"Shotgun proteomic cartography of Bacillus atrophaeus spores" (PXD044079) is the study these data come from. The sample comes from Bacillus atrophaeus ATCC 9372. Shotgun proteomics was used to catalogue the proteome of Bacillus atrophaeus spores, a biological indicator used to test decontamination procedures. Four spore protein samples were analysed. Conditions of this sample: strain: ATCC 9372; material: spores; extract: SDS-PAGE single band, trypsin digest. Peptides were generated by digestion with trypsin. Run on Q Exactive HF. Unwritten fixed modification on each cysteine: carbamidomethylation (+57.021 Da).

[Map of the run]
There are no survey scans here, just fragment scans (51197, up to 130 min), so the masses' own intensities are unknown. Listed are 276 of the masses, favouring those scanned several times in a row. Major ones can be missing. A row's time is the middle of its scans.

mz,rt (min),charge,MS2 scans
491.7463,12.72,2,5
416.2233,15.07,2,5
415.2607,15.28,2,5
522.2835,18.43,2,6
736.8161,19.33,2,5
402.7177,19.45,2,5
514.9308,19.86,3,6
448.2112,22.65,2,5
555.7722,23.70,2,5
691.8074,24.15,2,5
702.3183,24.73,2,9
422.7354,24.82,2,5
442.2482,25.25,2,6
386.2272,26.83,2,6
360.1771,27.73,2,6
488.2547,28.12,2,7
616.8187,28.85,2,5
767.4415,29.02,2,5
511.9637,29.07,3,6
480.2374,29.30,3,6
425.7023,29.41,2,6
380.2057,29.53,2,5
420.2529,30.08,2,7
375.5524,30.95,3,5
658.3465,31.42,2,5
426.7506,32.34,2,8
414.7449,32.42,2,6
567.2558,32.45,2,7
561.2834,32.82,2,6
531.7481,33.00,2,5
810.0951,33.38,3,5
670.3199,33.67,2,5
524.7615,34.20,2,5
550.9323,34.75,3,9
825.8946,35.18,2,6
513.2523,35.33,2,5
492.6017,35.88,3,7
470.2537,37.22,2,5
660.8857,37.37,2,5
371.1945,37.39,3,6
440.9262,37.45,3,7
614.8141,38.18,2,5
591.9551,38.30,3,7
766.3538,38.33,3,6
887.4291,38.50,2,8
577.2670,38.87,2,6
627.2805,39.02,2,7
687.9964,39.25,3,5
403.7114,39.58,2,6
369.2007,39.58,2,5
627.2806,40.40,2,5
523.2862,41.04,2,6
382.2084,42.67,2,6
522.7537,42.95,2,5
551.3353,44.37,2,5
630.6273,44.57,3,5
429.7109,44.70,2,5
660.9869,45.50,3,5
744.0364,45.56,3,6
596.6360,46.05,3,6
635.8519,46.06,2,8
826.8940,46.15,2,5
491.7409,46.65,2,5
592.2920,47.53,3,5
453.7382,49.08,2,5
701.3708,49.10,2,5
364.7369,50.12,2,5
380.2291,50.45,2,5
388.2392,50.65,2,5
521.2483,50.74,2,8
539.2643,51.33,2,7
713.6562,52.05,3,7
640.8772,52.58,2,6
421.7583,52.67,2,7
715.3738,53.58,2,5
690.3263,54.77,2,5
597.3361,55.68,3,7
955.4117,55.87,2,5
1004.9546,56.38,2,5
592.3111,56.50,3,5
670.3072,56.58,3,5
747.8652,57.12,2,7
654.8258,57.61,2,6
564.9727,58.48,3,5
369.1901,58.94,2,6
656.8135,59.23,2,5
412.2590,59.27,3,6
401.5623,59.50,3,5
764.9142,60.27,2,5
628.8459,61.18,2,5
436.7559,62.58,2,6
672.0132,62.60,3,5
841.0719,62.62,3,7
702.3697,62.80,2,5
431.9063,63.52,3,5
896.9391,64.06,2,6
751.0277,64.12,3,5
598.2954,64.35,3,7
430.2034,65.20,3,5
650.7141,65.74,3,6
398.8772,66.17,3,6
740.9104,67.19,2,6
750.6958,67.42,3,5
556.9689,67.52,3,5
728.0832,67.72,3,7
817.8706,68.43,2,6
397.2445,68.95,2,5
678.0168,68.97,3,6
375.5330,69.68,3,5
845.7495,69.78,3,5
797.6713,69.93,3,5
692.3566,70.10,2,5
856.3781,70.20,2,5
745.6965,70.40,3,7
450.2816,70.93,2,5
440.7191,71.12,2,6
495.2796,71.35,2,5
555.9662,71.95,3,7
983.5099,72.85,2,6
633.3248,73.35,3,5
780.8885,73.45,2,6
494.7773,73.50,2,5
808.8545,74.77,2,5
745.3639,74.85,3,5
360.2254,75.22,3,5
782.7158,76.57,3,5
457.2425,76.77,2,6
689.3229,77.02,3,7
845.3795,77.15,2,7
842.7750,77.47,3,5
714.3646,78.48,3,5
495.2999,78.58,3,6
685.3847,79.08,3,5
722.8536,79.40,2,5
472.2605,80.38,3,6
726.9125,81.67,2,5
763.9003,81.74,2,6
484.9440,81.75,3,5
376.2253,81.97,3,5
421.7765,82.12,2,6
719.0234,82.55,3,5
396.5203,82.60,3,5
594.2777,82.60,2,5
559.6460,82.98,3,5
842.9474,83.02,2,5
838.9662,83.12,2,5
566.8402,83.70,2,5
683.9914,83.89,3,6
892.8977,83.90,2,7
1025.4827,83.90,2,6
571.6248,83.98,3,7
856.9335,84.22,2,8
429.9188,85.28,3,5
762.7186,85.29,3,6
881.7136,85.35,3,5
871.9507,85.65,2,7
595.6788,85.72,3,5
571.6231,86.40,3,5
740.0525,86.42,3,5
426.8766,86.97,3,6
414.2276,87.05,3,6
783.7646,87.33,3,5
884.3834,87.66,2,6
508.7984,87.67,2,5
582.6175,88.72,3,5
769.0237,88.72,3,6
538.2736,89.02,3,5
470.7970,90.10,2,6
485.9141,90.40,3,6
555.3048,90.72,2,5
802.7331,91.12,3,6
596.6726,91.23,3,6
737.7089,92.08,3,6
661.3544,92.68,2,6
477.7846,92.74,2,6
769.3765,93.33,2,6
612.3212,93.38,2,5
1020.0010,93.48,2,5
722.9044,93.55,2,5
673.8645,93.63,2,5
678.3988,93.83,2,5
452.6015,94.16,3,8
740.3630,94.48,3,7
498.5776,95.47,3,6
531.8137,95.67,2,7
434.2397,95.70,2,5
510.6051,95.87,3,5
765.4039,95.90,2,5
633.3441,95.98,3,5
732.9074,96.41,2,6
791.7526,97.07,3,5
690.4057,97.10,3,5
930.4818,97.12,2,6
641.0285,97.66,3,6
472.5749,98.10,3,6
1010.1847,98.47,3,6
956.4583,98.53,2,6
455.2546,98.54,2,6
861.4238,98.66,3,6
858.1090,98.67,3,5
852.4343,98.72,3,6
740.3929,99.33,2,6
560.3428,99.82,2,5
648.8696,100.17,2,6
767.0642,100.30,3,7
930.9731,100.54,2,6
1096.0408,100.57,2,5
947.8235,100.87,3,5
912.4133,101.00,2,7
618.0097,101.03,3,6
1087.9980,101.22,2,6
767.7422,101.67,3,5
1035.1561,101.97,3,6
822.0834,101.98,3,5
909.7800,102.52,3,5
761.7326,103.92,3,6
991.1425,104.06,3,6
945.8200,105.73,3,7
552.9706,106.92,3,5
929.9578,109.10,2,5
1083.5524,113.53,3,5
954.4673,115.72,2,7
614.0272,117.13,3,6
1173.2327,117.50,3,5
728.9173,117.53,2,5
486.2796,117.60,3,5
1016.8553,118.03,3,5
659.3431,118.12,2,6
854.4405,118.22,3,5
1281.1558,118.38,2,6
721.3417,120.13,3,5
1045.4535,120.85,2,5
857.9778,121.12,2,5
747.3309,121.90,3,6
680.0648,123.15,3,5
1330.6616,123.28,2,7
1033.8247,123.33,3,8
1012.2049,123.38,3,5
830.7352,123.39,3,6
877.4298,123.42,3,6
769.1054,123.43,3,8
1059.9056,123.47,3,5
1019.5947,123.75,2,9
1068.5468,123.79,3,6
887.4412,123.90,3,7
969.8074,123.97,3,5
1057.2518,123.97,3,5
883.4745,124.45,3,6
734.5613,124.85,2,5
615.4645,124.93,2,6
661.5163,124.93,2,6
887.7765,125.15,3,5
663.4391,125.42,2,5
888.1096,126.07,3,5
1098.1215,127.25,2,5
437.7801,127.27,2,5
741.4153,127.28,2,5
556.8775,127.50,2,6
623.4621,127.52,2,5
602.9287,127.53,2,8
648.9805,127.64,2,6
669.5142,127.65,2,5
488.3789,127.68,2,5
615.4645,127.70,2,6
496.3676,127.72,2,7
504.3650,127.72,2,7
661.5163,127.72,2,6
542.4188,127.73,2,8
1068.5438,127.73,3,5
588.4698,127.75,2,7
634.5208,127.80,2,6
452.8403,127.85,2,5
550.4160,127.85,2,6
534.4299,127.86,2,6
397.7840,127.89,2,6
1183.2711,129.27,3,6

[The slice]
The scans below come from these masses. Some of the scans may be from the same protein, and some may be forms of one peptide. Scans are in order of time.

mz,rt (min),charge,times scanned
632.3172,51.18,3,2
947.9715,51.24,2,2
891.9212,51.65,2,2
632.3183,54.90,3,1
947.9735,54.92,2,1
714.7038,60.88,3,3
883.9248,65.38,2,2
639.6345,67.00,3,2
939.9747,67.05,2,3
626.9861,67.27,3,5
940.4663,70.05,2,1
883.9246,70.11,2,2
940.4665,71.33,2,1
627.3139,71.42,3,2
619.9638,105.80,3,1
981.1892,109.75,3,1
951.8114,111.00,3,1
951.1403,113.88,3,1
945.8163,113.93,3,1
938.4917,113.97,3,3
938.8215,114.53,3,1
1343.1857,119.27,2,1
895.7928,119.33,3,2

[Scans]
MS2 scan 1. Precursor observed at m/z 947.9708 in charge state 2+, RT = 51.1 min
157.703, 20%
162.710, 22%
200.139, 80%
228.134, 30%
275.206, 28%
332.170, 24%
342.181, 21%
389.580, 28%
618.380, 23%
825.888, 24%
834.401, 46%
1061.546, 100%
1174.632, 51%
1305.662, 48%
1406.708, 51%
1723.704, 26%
Proposed peptide: NINM[+15.9949]TMINNTNTELKK [0.98]
Protein: Oligopeptide ABC transporter (Binding lipoprotein) (BATR1942_03350, A0ABM5LUU7)
Ions assigned: 1061.546 y9 | 200.139 a2 | 1174.632 y10 | 1406.708 y12 | 1305.662 y11 | 834.401 b7 | 228.134 b2 | 275.206 y2 | 825.888 y14-NH3^2 | 618.380 y5 | 342.181 b3

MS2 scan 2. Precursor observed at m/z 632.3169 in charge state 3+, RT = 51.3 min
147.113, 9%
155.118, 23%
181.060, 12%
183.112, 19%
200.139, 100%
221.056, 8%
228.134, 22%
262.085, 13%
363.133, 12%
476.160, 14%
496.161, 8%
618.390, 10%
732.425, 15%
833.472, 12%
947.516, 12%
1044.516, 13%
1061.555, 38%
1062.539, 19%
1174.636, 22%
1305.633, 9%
The same neutral mass as scan 1, in a different charge state and at about the same time. The peaks in common include scan 1's b2, y9 and y10.
Proposed peptide: NINM[+15.9949]TMINNTNTELKK [0.80] / NINMTM[+15.9949]INNTNTELKK [0.15]
Protein: Oligopeptide ABC transporter (Binding lipoprotein) (BATR1942_03350, A0ABM5LUU7)
Ions assigned for the first candidate: 200.139 a2 | 1061.555 y9 | 1174.636 y10 | 228.134 b2 | 732.425 y6 | 262.085 internal-NM[+15.9949] | 947.516 y8 | 833.472 y7 | 363.133 internal-NM[+15.9949]T | 147.113 y1

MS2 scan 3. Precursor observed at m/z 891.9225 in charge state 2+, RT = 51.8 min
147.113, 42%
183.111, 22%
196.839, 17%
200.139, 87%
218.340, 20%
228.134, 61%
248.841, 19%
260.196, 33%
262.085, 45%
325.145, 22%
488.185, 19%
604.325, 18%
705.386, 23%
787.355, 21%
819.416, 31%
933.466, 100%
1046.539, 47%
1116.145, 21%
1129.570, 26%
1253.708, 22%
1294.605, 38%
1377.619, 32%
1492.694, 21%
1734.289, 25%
Proposed peptide: NINM[+15.9949]TM[+15.9949]INNTNTELK [0.99]
Protein: Oligopeptide ABC transporter (Binding lipoprotein) (BATR1942_03350, A0ABM5LUU7)
Ions assigned: 933.466 y8 | 200.139 a2 | 228.134 b2 | 1046.539 y9 | 262.085 internal-NM[+15.9949] | 147.113 y1 | 1294.605 y11 | 260.196 y2 | 819.416 y7 | 705.386 y6 | 325.145 b3-NH3 | 604.325 y5

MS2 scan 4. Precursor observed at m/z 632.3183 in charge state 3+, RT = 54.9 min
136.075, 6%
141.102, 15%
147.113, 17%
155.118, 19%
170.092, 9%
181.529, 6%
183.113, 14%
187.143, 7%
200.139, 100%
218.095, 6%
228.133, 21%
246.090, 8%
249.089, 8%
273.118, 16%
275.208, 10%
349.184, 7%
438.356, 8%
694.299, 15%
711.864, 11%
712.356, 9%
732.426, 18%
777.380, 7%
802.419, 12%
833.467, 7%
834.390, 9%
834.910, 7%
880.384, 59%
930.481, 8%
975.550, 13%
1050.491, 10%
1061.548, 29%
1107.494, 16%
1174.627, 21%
Same neutral mass as scan 1, at another charge, but 4 min later. A modification may sit on another residue here, which would move the fragments between the two sites. Shared peaks include that scan's b2, b7, y2, y9 and y10.
Proposed peptide: NINMTM[+15.9949]INNTNTELKK [0.90] / NINM[+15.9949]TMINNTNTELKK [0.10]
Protein: Oligopeptide ABC transporter (Binding lipoprotein) (BATR1942_03350, A0ABM5LUU7)
Ions assigned for the first candidate: 200.139 a2 | 1061.548 y9 | 1174.627 y10 | 228.133 b2 | 732.426 y6 | 147.113 y1 | 711.864 y12^2 | 275.208 y2 | 834.390 b7 | 930.481 y8-NH3 | 249.089 internal-TM[+15.9949] | 246.090 internal-NM | 833.467 y7 | 777.380 y13^2 | 218.095 internal-NM-CO

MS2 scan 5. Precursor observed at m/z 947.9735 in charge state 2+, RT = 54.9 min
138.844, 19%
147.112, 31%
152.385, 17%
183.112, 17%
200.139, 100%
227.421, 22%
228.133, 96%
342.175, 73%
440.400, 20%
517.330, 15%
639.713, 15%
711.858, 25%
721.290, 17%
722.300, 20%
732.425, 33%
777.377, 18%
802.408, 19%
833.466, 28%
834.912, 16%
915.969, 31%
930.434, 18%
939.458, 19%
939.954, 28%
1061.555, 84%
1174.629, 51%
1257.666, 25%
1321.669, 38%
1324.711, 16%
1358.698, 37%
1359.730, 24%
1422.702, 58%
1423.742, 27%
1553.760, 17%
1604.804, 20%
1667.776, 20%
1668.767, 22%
The same neutral mass as scan 4, at another charge and at about the same time. Shared peaks include scan 4's b2, y1, y6, y7, y9, y10, y12^2 and y13^2.
Proposed peptide: NINMTM[+15.9949]INNTNTELKK [0.99]
Protein: Oligopeptide ABC transporter (Binding lipoprotein) (BATR1942_03350, A0ABM5LUU7)
Ions assigned: 200.139 a2 | 228.133 b2 | 1061.555 y9 | 342.175 b3 | 1422.702 y12 | 1174.629 y10 | 1321.669 y11 | 732.425 y6 | 147.112 y1 | 915.969 precursor-CH4SO^2 | 939.954 precursor-NH3^2 iso1 | 833.466 y7 | 711.858 y12^2 | 1257.666 y11-CH4SO | 1668.767 y14 iso1 | 1667.776 y14 | 939.458 precursor-NH3^2 | 930.434 b8-H2O | 777.377 y13^2 | 721.290 b6 | 1553.760 y13 | 517.330 y4

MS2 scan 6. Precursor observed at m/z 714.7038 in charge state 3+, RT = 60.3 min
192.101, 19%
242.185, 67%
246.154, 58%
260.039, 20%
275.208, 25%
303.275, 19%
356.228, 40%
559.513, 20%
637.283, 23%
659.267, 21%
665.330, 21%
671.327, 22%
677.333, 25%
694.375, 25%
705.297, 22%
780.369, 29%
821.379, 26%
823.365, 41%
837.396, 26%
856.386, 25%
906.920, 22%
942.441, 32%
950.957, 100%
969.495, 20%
Proposed peptide: LKNINMTMINNTNTELKK plus a sodium ion in place of a proton (+21.982 Da), site not determined [0.40] / anything else [0.60]
Protein: Oligopeptide ABC transporter (Binding lipoprotein) (BATR1942_03350, A0ABM5LUU7), if the peptide is right
Ions assigned: 950.957 y16^2 | 242.185 b2 | 356.228 b3 | 942.441 y16-NH3^2 | 780.369 y13^2 | 837.396 y14^2 | 275.208 y2 | 969.495 y8

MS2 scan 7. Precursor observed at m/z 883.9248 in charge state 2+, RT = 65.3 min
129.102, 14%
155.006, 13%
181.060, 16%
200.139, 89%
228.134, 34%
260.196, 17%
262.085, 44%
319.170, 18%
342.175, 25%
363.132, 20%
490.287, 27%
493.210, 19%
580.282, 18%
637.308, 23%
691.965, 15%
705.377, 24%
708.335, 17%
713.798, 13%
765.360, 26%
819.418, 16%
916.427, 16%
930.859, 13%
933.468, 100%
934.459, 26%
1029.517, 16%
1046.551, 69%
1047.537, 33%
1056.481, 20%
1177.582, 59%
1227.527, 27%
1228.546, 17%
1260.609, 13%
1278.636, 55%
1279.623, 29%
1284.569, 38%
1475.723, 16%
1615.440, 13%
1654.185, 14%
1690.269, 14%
Compared with scan 3, this peptide measures about 16.00 Da lighter. The peaks in common include scan 3's b2, y2, y6, y7, y8 and y9. Shifted by that mass: scan 3's y11 to 1278.636.
Proposed peptide: NINM[+15.9949]TMINNTNTELK [0.99]
Protein: Oligopeptide ABC transporter (Binding lipoprotein) (BATR1942_03350, A0ABM5LUU7)
Ions assigned: 933.468 y8 | 200.139 a2 | 1046.551 y9 | 1177.582 y10 | 1278.636 y11 | 262.085 internal-NM[+15.9949] | 228.134 b2 | 490.287 y4 | 342.175 b3 | 705.377 y6 | 363.132 internal-NM[+15.9949]T | 260.196 y2 | 819.418 y7 | 1029.517 y9-NH3 | 916.427 y8-NH3 | 1475.723 y13-CH4SO | 129.102 y1-H2O | 1260.609 y11-H2O
Probable co-eluting peptide: FSSCGGGGGSFGAGGGFGSR/2 at m/z 883.37, with 319.170 y3 | 580.282 y6 | 637.308 y7 | 765.360 y9 | 1056.481 y12 | 1284.569 y16

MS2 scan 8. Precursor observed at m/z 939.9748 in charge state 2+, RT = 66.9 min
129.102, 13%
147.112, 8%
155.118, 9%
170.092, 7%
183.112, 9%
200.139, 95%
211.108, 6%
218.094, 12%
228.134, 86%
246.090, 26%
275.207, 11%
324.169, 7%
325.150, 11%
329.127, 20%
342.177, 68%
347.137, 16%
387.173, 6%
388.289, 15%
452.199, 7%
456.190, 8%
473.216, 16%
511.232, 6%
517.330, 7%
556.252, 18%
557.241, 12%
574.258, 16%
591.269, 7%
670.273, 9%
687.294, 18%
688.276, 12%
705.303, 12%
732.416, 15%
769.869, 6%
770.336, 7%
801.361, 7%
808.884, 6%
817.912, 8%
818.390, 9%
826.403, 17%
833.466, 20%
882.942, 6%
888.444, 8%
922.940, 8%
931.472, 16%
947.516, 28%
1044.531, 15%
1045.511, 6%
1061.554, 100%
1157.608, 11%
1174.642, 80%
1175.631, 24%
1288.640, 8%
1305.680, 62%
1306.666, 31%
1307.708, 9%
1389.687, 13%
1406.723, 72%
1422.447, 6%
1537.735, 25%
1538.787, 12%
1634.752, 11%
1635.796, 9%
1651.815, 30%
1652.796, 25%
Against scan 1, the neutral mass is about 15.99 Da lighter. The peaks in common include that scan's b2, b3, y2, y9, y10, y11 and y12. Moved by the same mass: that scan's b7 to 818.390.
Proposed peptide: NINMTMINNTNTELKK [0.99]
Protein: Oligopeptide ABC transporter (Binding lipoprotein) (BATR1942_03350, A0ABM5LUU7)
Ions assigned: 1061.554 y9 | 200.139 a2 | 228.134 b2 | 1174.642 y10 | 1406.723 y12 | 342.177 b3 | 1305.680 y11 | 1651.815 y14 | 947.516 y8 | 246.090 internal-NM | 833.466 y7 | 329.127 internal-NMT-H2O | 556.252 b5-H2O | 687.294 b6-H2O | 826.403 y14^2 | 574.258 b5 | 347.137 internal-NMT | 473.216 b4 | 931.472 precursor-NH3^2 | 732.416 y6 | 1044.531 y9-NH3 | 388.289 y3 | 1389.687 y12-NH3 | 129.102 y1-H2O | 688.276 b6-NH3 | 557.241 b5-NH3 | 705.303 b6 | 218.094 internal-NM-CO | 1157.608 y10-NH3 | 325.150 b3-NH3 | 275.207 y2 | 818.390 b7 | 456.190 b4-NH3 | 147.112 y1 | 817.912 y14-NH3^2 | 1288.640 y11-NH3 | 517.330 y4 | 324.169 b3-H2O | 801.361 b7-NH3 | 211.108 b2-NH3 | 882.942 y15^2

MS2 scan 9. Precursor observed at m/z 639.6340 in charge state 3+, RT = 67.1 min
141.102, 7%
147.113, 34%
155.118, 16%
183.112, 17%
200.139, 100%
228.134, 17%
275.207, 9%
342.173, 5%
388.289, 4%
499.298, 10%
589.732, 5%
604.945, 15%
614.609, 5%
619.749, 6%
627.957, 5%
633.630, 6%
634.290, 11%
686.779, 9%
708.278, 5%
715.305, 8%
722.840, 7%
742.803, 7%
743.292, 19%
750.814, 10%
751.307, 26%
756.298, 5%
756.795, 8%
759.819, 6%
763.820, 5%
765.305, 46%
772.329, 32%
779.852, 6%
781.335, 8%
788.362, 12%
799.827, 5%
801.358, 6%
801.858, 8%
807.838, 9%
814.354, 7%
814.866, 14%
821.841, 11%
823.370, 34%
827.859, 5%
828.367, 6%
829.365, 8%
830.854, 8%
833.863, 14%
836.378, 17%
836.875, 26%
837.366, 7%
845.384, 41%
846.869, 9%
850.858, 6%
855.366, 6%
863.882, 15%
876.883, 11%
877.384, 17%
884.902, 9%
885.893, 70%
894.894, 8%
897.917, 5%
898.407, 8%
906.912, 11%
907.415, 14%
Proposed peptide: NINMTMINNTNTELKK with a calcium ion in place of two protons (+37.947 Da); the site is not settled [0.40] / anything else [0.60]
Protein: Oligopeptide ABC transporter (Binding lipoprotein) (BATR1942_03350, A0ABM5LUU7), if the peptide is right
Ions assigned: 200.139 a2 | 885.893 b15^2 | 845.384 y14^2 | 147.113 y1 | 836.875 y14-NH3^2 | 877.384 b15-NH3^2 | 228.134 b2 | 836.378 y14-H2O^2 | 788.362 y13^2 | 876.883 b15-H2O^2 | 275.207 y2 | 722.840 y12^2 | 779.852 y13-NH3^2 | 801.358 b7-NH3 | 633.630 precursor-H2O^3 | 342.173 b3 | 388.289 y3

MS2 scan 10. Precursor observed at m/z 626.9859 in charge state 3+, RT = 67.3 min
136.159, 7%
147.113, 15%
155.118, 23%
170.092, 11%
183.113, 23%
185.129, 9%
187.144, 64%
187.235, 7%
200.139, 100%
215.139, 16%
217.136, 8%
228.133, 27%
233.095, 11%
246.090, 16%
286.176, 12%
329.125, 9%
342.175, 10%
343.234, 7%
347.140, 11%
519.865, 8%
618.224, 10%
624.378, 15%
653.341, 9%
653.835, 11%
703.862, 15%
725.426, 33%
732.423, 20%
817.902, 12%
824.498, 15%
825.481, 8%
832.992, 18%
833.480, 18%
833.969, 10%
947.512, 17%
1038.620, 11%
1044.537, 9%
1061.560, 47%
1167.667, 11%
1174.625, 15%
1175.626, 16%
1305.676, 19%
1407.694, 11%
The same neutral mass as scan 8, in a different charge state and at about the same time. The peaks in common include scan 8's b3, y1, y6, y7, y8, y9, y10 and y11.
Proposed peptide: NINMTMINNTNTELKK [0.99]
Protein: Oligopeptide ABC transporter (Binding lipoprotein) (BATR1942_03350, A0ABM5LUU7)
Ions assigned: 200.139 a2 | 1061.560 y9 | 228.133 b2 | 732.423 y6 | 1305.676 y11 | 833.480 y7 | 947.512 y8 | 246.090 internal-NM | 1175.626 y10 iso1 | 703.862 y12^2 | 147.113 y1 | 1174.625 y10 | 817.902 y14-NH3^2 | 233.095 internal-MT | 342.175 b3 | 1044.537 y9-NH3 | 653.341 y11^2

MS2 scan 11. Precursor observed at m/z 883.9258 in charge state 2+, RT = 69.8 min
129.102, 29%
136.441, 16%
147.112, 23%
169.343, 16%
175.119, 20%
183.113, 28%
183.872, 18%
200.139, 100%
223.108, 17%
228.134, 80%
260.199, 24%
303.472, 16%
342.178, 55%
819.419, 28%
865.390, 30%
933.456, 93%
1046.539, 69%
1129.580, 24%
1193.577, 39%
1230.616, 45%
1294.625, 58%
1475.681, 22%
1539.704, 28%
The same precursor as scan 7, but 5 min later. A modification may sit on another residue here, which would move the fragments between the two sites. Shared peaks include that scan's b2, b3, y2, y7, y8 and y9.
Proposed peptide: NINMTM[+15.9949]INNTNTELK [0.99]
Protein: Oligopeptide ABC transporter (Binding lipoprotein) (BATR1942_03350, A0ABM5LUU7)
Ions assigned: 200.139 a2 | 933.456 y8 | 228.134 b2 | 1046.539 y9 | 1294.625 y11 | 342.178 b3 | 1193.577 y10 | 129.102 y1-H2O | 819.419 y7 | 1539.704 y13 | 260.199 y2 | 1129.580 y10-CH4SO | 147.112 y1

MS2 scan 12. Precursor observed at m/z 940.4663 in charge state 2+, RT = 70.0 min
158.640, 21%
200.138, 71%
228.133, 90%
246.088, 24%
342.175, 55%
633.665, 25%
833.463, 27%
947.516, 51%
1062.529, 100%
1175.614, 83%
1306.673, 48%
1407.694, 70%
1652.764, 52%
Relative to scan 10, this peptide measures about 0.98 Da heavier. Shared peaks include scan 10's b2, b3, y7 and y8. Moved by the same mass: scan 10's y9 to 1062.529, y10 to 1175.614, y11 to 1306.673.
Proposed peptide: NINMTMIN[+0.9840]NTNTELKK [0.80] / NINMTMINN[+0.9840]TNTELKK [0.15]
Protein: Oligopeptide ABC transporter (Binding lipoprotein) (BATR1942_03350, A0ABM5LUU7)
Ions assigned for the first candidate: 1062.529 y9 | 228.133 b2 | 1175.614 y10 | 200.138 a2 | 1407.694 y12 | 342.175 b3 | 1652.764 y14 | 947.516 y8 | 1306.673 y11 | 833.463 y7 | 246.088 internal-NM

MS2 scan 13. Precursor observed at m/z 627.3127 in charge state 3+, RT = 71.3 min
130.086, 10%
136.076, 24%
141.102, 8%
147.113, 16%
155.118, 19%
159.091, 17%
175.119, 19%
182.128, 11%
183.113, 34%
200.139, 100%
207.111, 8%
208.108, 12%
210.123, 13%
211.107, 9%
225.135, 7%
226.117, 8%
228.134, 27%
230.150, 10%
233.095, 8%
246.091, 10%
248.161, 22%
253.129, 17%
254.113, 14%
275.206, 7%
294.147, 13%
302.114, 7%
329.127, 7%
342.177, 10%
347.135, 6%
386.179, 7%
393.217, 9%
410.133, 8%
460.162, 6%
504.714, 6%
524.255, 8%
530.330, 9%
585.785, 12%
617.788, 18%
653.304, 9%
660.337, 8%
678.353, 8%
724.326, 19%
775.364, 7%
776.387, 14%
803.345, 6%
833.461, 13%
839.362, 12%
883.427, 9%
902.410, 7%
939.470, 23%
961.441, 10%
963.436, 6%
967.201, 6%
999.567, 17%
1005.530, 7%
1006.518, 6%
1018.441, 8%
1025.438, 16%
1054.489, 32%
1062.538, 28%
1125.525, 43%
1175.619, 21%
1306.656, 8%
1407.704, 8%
Compared with scan 10, this peptide measures about 0.98 Da heavier. Recurring here: that scan's b2, b3, y1 and y7. Moved by the same mass: scan 10's y9 to 1062.538, y10 to 1175.619, y11 to 1306.656.
Proposed peptide: NINMTMINN[+0.9840]TNTELKK [0.55] / NINMTMIN[+0.9840]NTNTELKK [0.45]
Protein: Oligopeptide ABC transporter (Binding lipoprotein) (BATR1942_03350, A0ABM5LUU7)
Ions assigned for the first candidate: 200.139 a2 | 1062.538 y9 | 228.134 b2 | 1175.619 y10 | 147.113 y1 | 833.461 y7 | 210.123 b2-H2O | 342.177 b3 | 130.086 y1-NH3 | 211.107 b2-NH3 | 883.427 y15^2 | 1407.704 y12 | 1306.656 y11 | 329.127 internal-NMT-H2O | 275.206 y2 | 347.135 internal-NMT

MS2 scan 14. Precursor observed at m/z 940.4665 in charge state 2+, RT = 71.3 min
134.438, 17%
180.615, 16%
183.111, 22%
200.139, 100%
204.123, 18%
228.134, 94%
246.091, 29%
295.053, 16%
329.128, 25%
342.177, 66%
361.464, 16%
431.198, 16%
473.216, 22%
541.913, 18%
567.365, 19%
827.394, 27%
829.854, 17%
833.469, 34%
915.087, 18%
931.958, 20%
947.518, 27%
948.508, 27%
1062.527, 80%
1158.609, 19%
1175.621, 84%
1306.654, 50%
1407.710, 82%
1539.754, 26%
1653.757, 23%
Proposed peptide: NINMTMINN[+0.9840]TNTELKK [0.50] / NINMTMIN[+0.9840]NTNTELKK [0.50]
Protein: Oligopeptide ABC transporter (Binding lipoprotein) (BATR1942_03350, A0ABM5LUU7)
Ions assigned for the first candidate: 200.139 a2 | 228.134 b2 | 1175.621 y10 | 1407.710 y12 | 1062.527 y9 | 342.177 b3 | 1306.654 y11 | 833.469 y7 | 246.091 internal-NM | 948.508 y8 | 473.216 b4 | 931.958 precursor-NH3^2 | 1158.609 y10-NH3

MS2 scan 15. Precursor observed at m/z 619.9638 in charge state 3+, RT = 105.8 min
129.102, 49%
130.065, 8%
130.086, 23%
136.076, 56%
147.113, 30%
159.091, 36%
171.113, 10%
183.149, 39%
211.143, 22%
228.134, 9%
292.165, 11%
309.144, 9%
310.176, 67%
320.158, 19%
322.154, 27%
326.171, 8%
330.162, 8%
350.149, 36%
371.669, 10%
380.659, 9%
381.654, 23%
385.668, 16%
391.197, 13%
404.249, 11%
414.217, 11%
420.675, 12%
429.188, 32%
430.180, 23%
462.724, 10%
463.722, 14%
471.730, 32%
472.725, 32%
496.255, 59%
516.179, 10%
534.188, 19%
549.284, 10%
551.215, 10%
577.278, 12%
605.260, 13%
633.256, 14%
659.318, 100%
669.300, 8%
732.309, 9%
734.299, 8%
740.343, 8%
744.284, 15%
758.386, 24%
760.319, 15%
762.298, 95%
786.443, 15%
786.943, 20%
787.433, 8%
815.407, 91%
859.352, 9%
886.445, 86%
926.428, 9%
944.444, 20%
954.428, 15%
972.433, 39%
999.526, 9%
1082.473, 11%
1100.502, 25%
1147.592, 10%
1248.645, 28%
Proposed peptide: no confident match

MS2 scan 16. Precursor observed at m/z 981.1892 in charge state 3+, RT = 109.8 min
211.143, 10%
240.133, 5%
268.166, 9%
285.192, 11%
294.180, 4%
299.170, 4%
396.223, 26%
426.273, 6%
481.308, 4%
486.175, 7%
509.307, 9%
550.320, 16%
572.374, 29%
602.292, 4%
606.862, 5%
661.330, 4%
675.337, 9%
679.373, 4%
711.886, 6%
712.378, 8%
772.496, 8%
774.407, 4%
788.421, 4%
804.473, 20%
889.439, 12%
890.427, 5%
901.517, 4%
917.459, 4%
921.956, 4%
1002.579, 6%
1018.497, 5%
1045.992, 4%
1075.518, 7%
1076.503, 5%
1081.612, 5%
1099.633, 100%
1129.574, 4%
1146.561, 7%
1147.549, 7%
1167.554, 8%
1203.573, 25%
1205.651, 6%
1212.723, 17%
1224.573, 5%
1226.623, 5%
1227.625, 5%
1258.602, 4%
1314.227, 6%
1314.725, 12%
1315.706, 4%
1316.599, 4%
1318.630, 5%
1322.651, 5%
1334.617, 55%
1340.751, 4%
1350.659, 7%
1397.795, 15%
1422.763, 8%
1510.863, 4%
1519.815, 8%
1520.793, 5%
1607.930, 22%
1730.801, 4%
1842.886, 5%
Proposed peptide: KFQAGELDWAGMPLGQLPTESLPSLKK [0.99]
Protein: Oligopeptide ABC transporter (Binding lipoprotein) (BATR1942_03350, A0ABM5LUU7)
Ions assigned: 1099.633 y10 | 1334.617 b12 | 572.374 y5 | 396.223 internal-PLGQ | 1203.573 b11 | 1607.930 y15 | 804.473 y15^2 | 1212.723 y11 | 550.320 y10^2 | 1397.795 y13 | 889.439 b8 | 211.143 internal-PL | 509.307 internal-PLGQL | 268.166 internal-PLG | 772.496 y7 | 1146.561 b10 | 1075.518 b9 | 1002.579 y9 | 426.273 internal-PSLK | 606.862 y11^2 | 1081.612 y10-H2O | 1316.599 b12-H2O | 774.407 b7 | 661.330 b6 | 1510.863 y14 | 921.956 b17^2 | 602.292 b11^2 | 299.170 internal-LGQ

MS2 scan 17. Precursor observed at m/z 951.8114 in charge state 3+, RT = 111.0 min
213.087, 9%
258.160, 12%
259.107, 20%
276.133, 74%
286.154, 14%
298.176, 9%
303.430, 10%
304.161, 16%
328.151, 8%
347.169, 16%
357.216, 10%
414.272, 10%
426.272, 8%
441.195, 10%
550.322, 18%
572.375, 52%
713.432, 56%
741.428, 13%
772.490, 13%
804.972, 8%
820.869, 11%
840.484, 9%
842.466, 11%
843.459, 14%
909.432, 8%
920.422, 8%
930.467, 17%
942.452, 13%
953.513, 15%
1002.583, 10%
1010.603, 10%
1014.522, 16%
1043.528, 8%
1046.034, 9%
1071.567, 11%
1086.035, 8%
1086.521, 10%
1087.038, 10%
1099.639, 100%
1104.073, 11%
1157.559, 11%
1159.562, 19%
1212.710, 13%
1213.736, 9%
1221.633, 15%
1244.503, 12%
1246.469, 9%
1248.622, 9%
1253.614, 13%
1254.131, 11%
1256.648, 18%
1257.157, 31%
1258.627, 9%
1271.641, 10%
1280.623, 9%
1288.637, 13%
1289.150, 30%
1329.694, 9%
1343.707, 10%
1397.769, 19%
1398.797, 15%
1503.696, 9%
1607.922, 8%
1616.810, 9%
Proposed peptide: FQAGELDWAGM[+15.9949]PLGQLPTESLPSLKK with an aluminium ion in place of three protons (+23.958 Da); the site is not settled [0.35] / anything else [0.65]
Protein: Oligopeptide ABC transporter (Binding lipoprotein) (BATR1942_03350, A0ABM5LUU7), if the peptide is right
Ions assigned: 1099.639 y10 | 276.133 b2 | 572.375 y5 | 259.107 b2-NH3 | 550.322 y10^2 | 930.467 precursor-CH4SO^3 | 347.169 b3 | 1212.710 y11 | 772.490 y7 | 1254.131 y23^2 | 1002.583 y9 | 1246.469 b11 | 1280.623 y24-H2O^2 | 298.176 internal-SLP | 1607.922 y15 | 328.151 internal-PTE | 426.272 internal-PSLK

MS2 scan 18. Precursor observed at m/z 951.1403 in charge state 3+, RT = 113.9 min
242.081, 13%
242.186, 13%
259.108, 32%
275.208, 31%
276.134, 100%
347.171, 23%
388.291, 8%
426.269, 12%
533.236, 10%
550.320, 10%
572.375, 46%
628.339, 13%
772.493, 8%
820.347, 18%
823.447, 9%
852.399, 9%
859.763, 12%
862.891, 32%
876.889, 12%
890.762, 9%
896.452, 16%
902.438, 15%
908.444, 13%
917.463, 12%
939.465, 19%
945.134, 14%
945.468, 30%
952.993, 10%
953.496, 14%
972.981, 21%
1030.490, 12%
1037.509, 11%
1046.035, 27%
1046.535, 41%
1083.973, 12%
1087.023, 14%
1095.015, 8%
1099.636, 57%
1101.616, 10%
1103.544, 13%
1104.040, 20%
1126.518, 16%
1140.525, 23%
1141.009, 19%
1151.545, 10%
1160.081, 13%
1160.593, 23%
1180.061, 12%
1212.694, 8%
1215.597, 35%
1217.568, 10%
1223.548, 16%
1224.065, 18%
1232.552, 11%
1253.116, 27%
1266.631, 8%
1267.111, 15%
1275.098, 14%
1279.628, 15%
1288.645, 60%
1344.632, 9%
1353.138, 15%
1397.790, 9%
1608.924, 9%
Proposed peptide: not identified

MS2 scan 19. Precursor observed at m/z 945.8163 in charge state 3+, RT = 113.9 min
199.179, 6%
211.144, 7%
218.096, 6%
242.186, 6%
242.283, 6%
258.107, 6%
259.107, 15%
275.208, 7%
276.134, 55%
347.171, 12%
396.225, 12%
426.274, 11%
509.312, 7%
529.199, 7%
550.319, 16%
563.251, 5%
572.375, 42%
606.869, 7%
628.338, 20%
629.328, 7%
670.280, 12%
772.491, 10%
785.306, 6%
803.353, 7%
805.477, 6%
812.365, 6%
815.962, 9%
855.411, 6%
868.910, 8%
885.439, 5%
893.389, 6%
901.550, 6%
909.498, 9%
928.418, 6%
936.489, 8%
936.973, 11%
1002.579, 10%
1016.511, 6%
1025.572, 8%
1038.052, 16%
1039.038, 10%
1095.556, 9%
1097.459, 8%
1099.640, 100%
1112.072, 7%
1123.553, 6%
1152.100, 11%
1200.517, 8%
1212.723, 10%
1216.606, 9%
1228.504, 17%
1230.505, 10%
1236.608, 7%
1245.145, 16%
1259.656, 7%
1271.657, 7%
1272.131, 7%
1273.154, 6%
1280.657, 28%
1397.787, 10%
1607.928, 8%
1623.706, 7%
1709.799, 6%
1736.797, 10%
Proposed peptide: no reliable match

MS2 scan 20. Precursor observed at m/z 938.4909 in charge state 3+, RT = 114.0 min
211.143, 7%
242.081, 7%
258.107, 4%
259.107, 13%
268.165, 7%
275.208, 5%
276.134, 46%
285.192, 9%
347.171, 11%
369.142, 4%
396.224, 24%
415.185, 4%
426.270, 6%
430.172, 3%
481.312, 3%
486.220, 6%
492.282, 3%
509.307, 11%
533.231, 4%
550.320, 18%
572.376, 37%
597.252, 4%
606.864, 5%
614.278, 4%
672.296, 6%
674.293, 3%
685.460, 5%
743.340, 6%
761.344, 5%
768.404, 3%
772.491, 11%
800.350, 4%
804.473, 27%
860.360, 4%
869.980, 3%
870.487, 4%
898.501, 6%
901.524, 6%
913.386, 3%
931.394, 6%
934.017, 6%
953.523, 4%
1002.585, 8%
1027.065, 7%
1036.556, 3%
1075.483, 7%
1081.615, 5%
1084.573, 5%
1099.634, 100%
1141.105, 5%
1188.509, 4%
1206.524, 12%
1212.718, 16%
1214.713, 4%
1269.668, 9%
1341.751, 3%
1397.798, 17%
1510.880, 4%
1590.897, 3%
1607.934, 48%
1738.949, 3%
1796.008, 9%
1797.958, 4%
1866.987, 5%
Against scan 16, this peptide measures about 128.09 Da lighter. The peaks in common include scan 16's y10, y10^2, y11, y11^2, y13, y14, y15 and y15^2. Moved by the same mass: that scan's b6 to 533.231 (b5 here), b8 to 761.344 (b7 here), b11 to 1075.483 (b10 here), b12 to 1206.524 (b11 here).
Proposed peptide: FQAGELDWAGMPLGQLPTESLPSLKK [0.99]
Protein: Oligopeptide ABC transporter (Binding lipoprotein) (BATR1942_03350, A0ABM5LUU7)
Ions assigned: 1099.634 y10 | 1607.934 y15 | 276.134 b2 | 572.376 y5 | 804.473 y15^2 | 396.224 internal-PLGQ | 550.320 y10^2 | 1397.798 y13 | 1212.718 y11 | 259.107 b2-NH3 | 1206.524 b11 | 509.307 internal-PLGQL | 772.491 y7 | 347.171 b3 | 1269.668 y24^2 | 1796.008 y17 | 1002.585 y9 | 1027.065 y19^2 | 1075.483 b10 | 211.143 internal-PL | 268.165 internal-PLG | 743.340 b7-H2O | 898.501 y17^2 | 426.270 internal-PSLK | 934.017 y18^2 | 1141.105 y21^2 | 1084.573 y20^2 | 606.864 y11^2 | 275.208 y2 | 685.460 y6 | 761.344 b7 | 1081.615 y10-H2O | 533.231 b5 | 258.107 internal-AGE | 1510.880 y14 | 1188.509 b11-H2O | 1590.897 y15-NH3 | 430.172 internal-DWAG

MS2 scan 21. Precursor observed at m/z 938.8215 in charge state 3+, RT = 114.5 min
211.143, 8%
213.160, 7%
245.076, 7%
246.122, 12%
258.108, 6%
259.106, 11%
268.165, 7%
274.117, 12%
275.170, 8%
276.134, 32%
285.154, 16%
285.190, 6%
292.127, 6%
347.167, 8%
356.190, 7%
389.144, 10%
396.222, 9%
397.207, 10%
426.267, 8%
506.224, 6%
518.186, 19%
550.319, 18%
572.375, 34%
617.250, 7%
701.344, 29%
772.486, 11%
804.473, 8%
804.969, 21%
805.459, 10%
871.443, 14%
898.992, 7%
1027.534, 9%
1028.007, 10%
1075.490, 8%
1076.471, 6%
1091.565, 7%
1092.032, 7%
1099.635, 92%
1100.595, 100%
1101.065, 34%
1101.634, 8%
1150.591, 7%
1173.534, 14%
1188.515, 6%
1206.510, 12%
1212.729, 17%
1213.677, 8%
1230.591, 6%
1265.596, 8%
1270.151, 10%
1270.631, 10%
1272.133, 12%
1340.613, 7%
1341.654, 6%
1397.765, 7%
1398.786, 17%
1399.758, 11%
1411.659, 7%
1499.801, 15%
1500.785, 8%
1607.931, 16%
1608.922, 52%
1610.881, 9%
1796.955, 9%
Relative to scan 20, this peptide measures about 0.99 Da heavier. Shared peaks include scan 20's b3, b10, b11, y5, y7, y10, y10^2 and y11. Shifted by that mass, divided by the ion's charge: scan 20's y13 to 1398.786, y15 to 1608.922, y15^2 to 804.969, y17^2 to 898.992, y24^2 to 1270.151.
Proposed peptide: FQAGELDWAGMPLGQ[+0.9840]LPTESLPSLKK [0.85] / anything else [0.15]
Protein: Oligopeptide ABC transporter (Binding lipoprotein) (BATR1942_03350, A0ABM5LUU7)
Ions assigned: 1099.635 y10 | 1608.922 y15 | 572.375 y5 | 276.134 b2 | 804.969 y15^2 | 550.319 y10^2 | 1398.786 y13 | 1212.729 y11 | 1206.510 b11 | 772.486 y7 | 259.106 b2-NH3 | 397.207 internal-PLGQ[+0.9840] | 1270.151 y24^2 | 1796.955 y17 | 1027.534 y19^2 | 347.167 b3 | 426.267 internal-PSLK | 211.143 internal-PL | 1075.490 b10 | 268.165 internal-PLG | 898.992 y17^2 | 1188.515 b11-H2O | 258.108 internal-AGE

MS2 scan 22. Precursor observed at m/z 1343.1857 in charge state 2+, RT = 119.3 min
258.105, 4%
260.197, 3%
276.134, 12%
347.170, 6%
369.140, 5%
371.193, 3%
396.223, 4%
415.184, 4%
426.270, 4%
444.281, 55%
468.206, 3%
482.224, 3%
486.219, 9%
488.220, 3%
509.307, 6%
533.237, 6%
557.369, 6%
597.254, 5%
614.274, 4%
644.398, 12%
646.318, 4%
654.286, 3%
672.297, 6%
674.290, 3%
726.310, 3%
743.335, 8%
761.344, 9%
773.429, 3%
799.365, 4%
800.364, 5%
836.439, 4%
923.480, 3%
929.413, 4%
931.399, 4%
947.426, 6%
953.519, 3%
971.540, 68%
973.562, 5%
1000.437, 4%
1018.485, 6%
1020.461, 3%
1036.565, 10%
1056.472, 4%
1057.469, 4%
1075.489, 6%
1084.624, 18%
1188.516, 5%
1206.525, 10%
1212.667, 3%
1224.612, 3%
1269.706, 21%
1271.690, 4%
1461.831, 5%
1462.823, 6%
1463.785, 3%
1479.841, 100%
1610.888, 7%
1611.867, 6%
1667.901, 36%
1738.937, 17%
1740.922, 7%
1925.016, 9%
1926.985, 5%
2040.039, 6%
Compared with scan 20, this peptide measures about 128.09 Da lighter. The peaks in common include scan 20's b2, b3, b5, b7, b10 and b11. Moved by the same mass: scan 20's y5 to 444.281 (y4 here), y6 to 557.369 (y5 here), y7 to 644.398 (y6 here), y10 to 971.540 (y9 here), y11 to 1084.624 (y10 here).
Proposed peptide: FQAGELDWAGMPLGQLPTESLPSLK [0.99]
Protein: Oligopeptide ABC transporter (Binding lipoprotein) (BATR1942_03350, A0ABM5LUU7)
Ions assigned: 1479.841 y14 | 971.540 y9 | 444.281 y4 | 1667.901 y16 | 1269.706 y12 | 1084.624 y10 | 1738.937 y17 | 276.134 b2 | 644.398 y6 | 1206.525 b11 | 1925.016 y18 | 761.344 b7 | 743.335 b7-H2O | 1610.888 y15 | 509.307 internal-PLGQL | 557.369 y5 | 347.170 b3 | 1462.823 y14-NH3 | 947.426 b8 | 533.237 b5 | 1075.489 b10 | 2040.039 y19 | 1461.831 y14-H2O | 1188.516 b11-H2O | 426.270 y4-H2O | 396.223 internal-PLGQ | 646.318 b6 | 1057.469 b10-H2O | 415.184 internal-GELD | 929.413 b8-H2O | 260.197 y2 | 953.519 y9-H2O | 371.193 internal-AGEL

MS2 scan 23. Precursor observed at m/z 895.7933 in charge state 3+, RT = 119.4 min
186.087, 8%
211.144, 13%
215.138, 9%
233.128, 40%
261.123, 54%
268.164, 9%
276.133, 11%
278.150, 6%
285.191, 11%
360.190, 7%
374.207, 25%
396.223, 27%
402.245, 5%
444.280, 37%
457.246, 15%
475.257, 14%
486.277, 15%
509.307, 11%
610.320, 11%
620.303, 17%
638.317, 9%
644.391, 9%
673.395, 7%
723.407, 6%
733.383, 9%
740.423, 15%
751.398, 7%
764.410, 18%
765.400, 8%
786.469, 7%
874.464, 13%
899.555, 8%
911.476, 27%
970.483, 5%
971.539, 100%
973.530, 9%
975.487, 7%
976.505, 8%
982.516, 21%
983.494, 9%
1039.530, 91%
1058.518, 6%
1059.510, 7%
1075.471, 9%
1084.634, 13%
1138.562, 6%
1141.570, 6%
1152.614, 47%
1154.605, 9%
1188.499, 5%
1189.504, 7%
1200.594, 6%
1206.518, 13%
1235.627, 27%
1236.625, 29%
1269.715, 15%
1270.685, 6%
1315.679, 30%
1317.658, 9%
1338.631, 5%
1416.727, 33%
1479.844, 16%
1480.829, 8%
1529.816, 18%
Same neutral mass as scan 22, at another charge and at about the same time. Recurring here: that scan's b10, b11, y4, y6, y9, y10, y12 and y14.
Proposed peptide: FQAGELDWAGMPLGQLPTESLPSLK [0.90]
Protein: Oligopeptide ABC transporter (Binding lipoprotein) (BATR1942_03350, A0ABM5LUU7)
Ions assigned: 971.539 y9 | 444.280 y4 | 396.223 internal-PLGQ | 1479.844 y14 | 1269.715 y12 | 486.277 y9^2 | 740.423 y14^2 | 1084.634 y10 | 1206.518 b11 | 509.307 internal-PLGQL | 276.133 b2 | 1075.471 b10 | 268.164 internal-PLG | 644.391 y6 | 1189.504 b11-NH3 | 1141.570 y21^2 | 1188.499 b11-H2O

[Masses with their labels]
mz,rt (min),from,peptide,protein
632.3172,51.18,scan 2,NINM[+15.9949]TMINNTNTELKK (site uncertain),Oligopeptide ABC transporter (Binding lipoprotein) (A0ABM5LUU7)
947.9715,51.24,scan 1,NINM[+15.9949]TMINNTNTELKK,Oligopeptide ABC transporter (Binding lipoprotein) (A0ABM5LUU7)
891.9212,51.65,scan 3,NINM[+15.9949]TM[+15.9949]INNTNTELK,Oligopeptide ABC transporter (Binding lipoprotein) (A0ABM5LUU7)
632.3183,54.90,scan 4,NINMTM[+15.9949]INNTNTELKK (site uncertain),Oligopeptide ABC transporter (Binding lipoprotein) (A0ABM5LUU7)
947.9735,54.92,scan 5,NINMTM[+15.9949]INNTNTELKK,Oligopeptide ABC transporter (Binding lipoprotein) (A0ABM5LUU7)
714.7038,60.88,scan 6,LKNINMTMINNTNTELKK with a sodium ion in place of a proton (+21.982 Da) (unlocalised) (only a guess),"Oligopeptide ABC transporter (Binding lipoprotein) (A0ABM5LUU7), if the peptide is right"
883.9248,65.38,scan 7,NINM[+15.9949]TMINNTNTELK,Oligopeptide ABC transporter (Binding lipoprotein) (A0ABM5LUU7)
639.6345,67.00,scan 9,NINMTMINNTNTELKK with a calcium ion in place of two protons (+37.947 Da); the site is not settled (only a guess),"Oligopeptide ABC transporter (Binding lipoprotein) (A0ABM5LUU7), if the peptide is right"
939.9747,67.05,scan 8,NINMTMINNTNTELKK,Oligopeptide ABC transporter (Binding lipoprotein) (A0ABM5LUU7)
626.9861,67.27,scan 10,NINMTMINNTNTELKK,Oligopeptide ABC transporter (Binding lipoprotein) (A0ABM5LUU7)
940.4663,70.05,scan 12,NINMTMIN[+0.9840]NTNTELKK (site uncertain),Oligopeptide ABC transporter (Binding lipoprotein) (A0ABM5LUU7)
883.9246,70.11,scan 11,NINMTM[+15.9949]INNTNTELK,Oligopeptide ABC transporter (Binding lipoprotein) (A0ABM5LUU7)
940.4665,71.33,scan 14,NINMTMINN[+0.9840]TNTELKK (site uncertain),Oligopeptide ABC transporter (Binding lipoprotein) (A0ABM5LUU7)
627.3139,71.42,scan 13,NINMTMINN[+0.9840]TNTELKK (site uncertain),Oligopeptide ABC transporter (Binding lipoprotein) (A0ABM5LUU7)
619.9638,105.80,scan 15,unassigned,-
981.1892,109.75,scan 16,KFQAGELDWAGMPLGQLPTESLPSLKK,Oligopeptide ABC transporter (Binding lipoprotein) (A0ABM5LUU7)
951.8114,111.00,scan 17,FQAGELDWAGM[+15.9949]PLGQLPTESLPSLKK with an aluminium ion in place of three protons (+23.958 Da) (unlocalised) (only a guess),"Oligopeptide ABC transporter (Binding lipoprotein) (A0ABM5LUU7), if the peptide is right"
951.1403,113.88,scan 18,unassigned,-
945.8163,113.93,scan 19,unassigned,-
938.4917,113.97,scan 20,FQAGELDWAGMPLGQLPTESLPSLKK,Oligopeptide ABC transporter (Binding lipoprotein) (A0ABM5LUU7)
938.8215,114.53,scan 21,FQAGELDWAGMPLGQ[+0.9840]LPTESLPSLKK,Oligopeptide ABC transporter (Binding lipoprotein) (A0ABM5LUU7)
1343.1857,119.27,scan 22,FQAGELDWAGMPLGQLPTESLPSLK,Oligopeptide ABC transporter (Binding lipoprotein) (A0ABM5LUU7)
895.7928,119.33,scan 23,FQAGELDWAGMPLGQLPTESLPSLK,Oligopeptide ABC transporter (Binding lipoprotein) (A0ABM5LUU7)

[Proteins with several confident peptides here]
- Scans 1, 2, 3, 4, 5, 7, 8, 10, 11, 12, 13, 14, 16, 20, 21, 22 and 23: 5 peptides of Oligopeptide ABC transporter (Binding lipoprotein) (BATR1942_03350, A0ABM5LUU7). These scans cover residues 247-288 of its 545 residues. Scans 6, 9 and 17 may belong here too.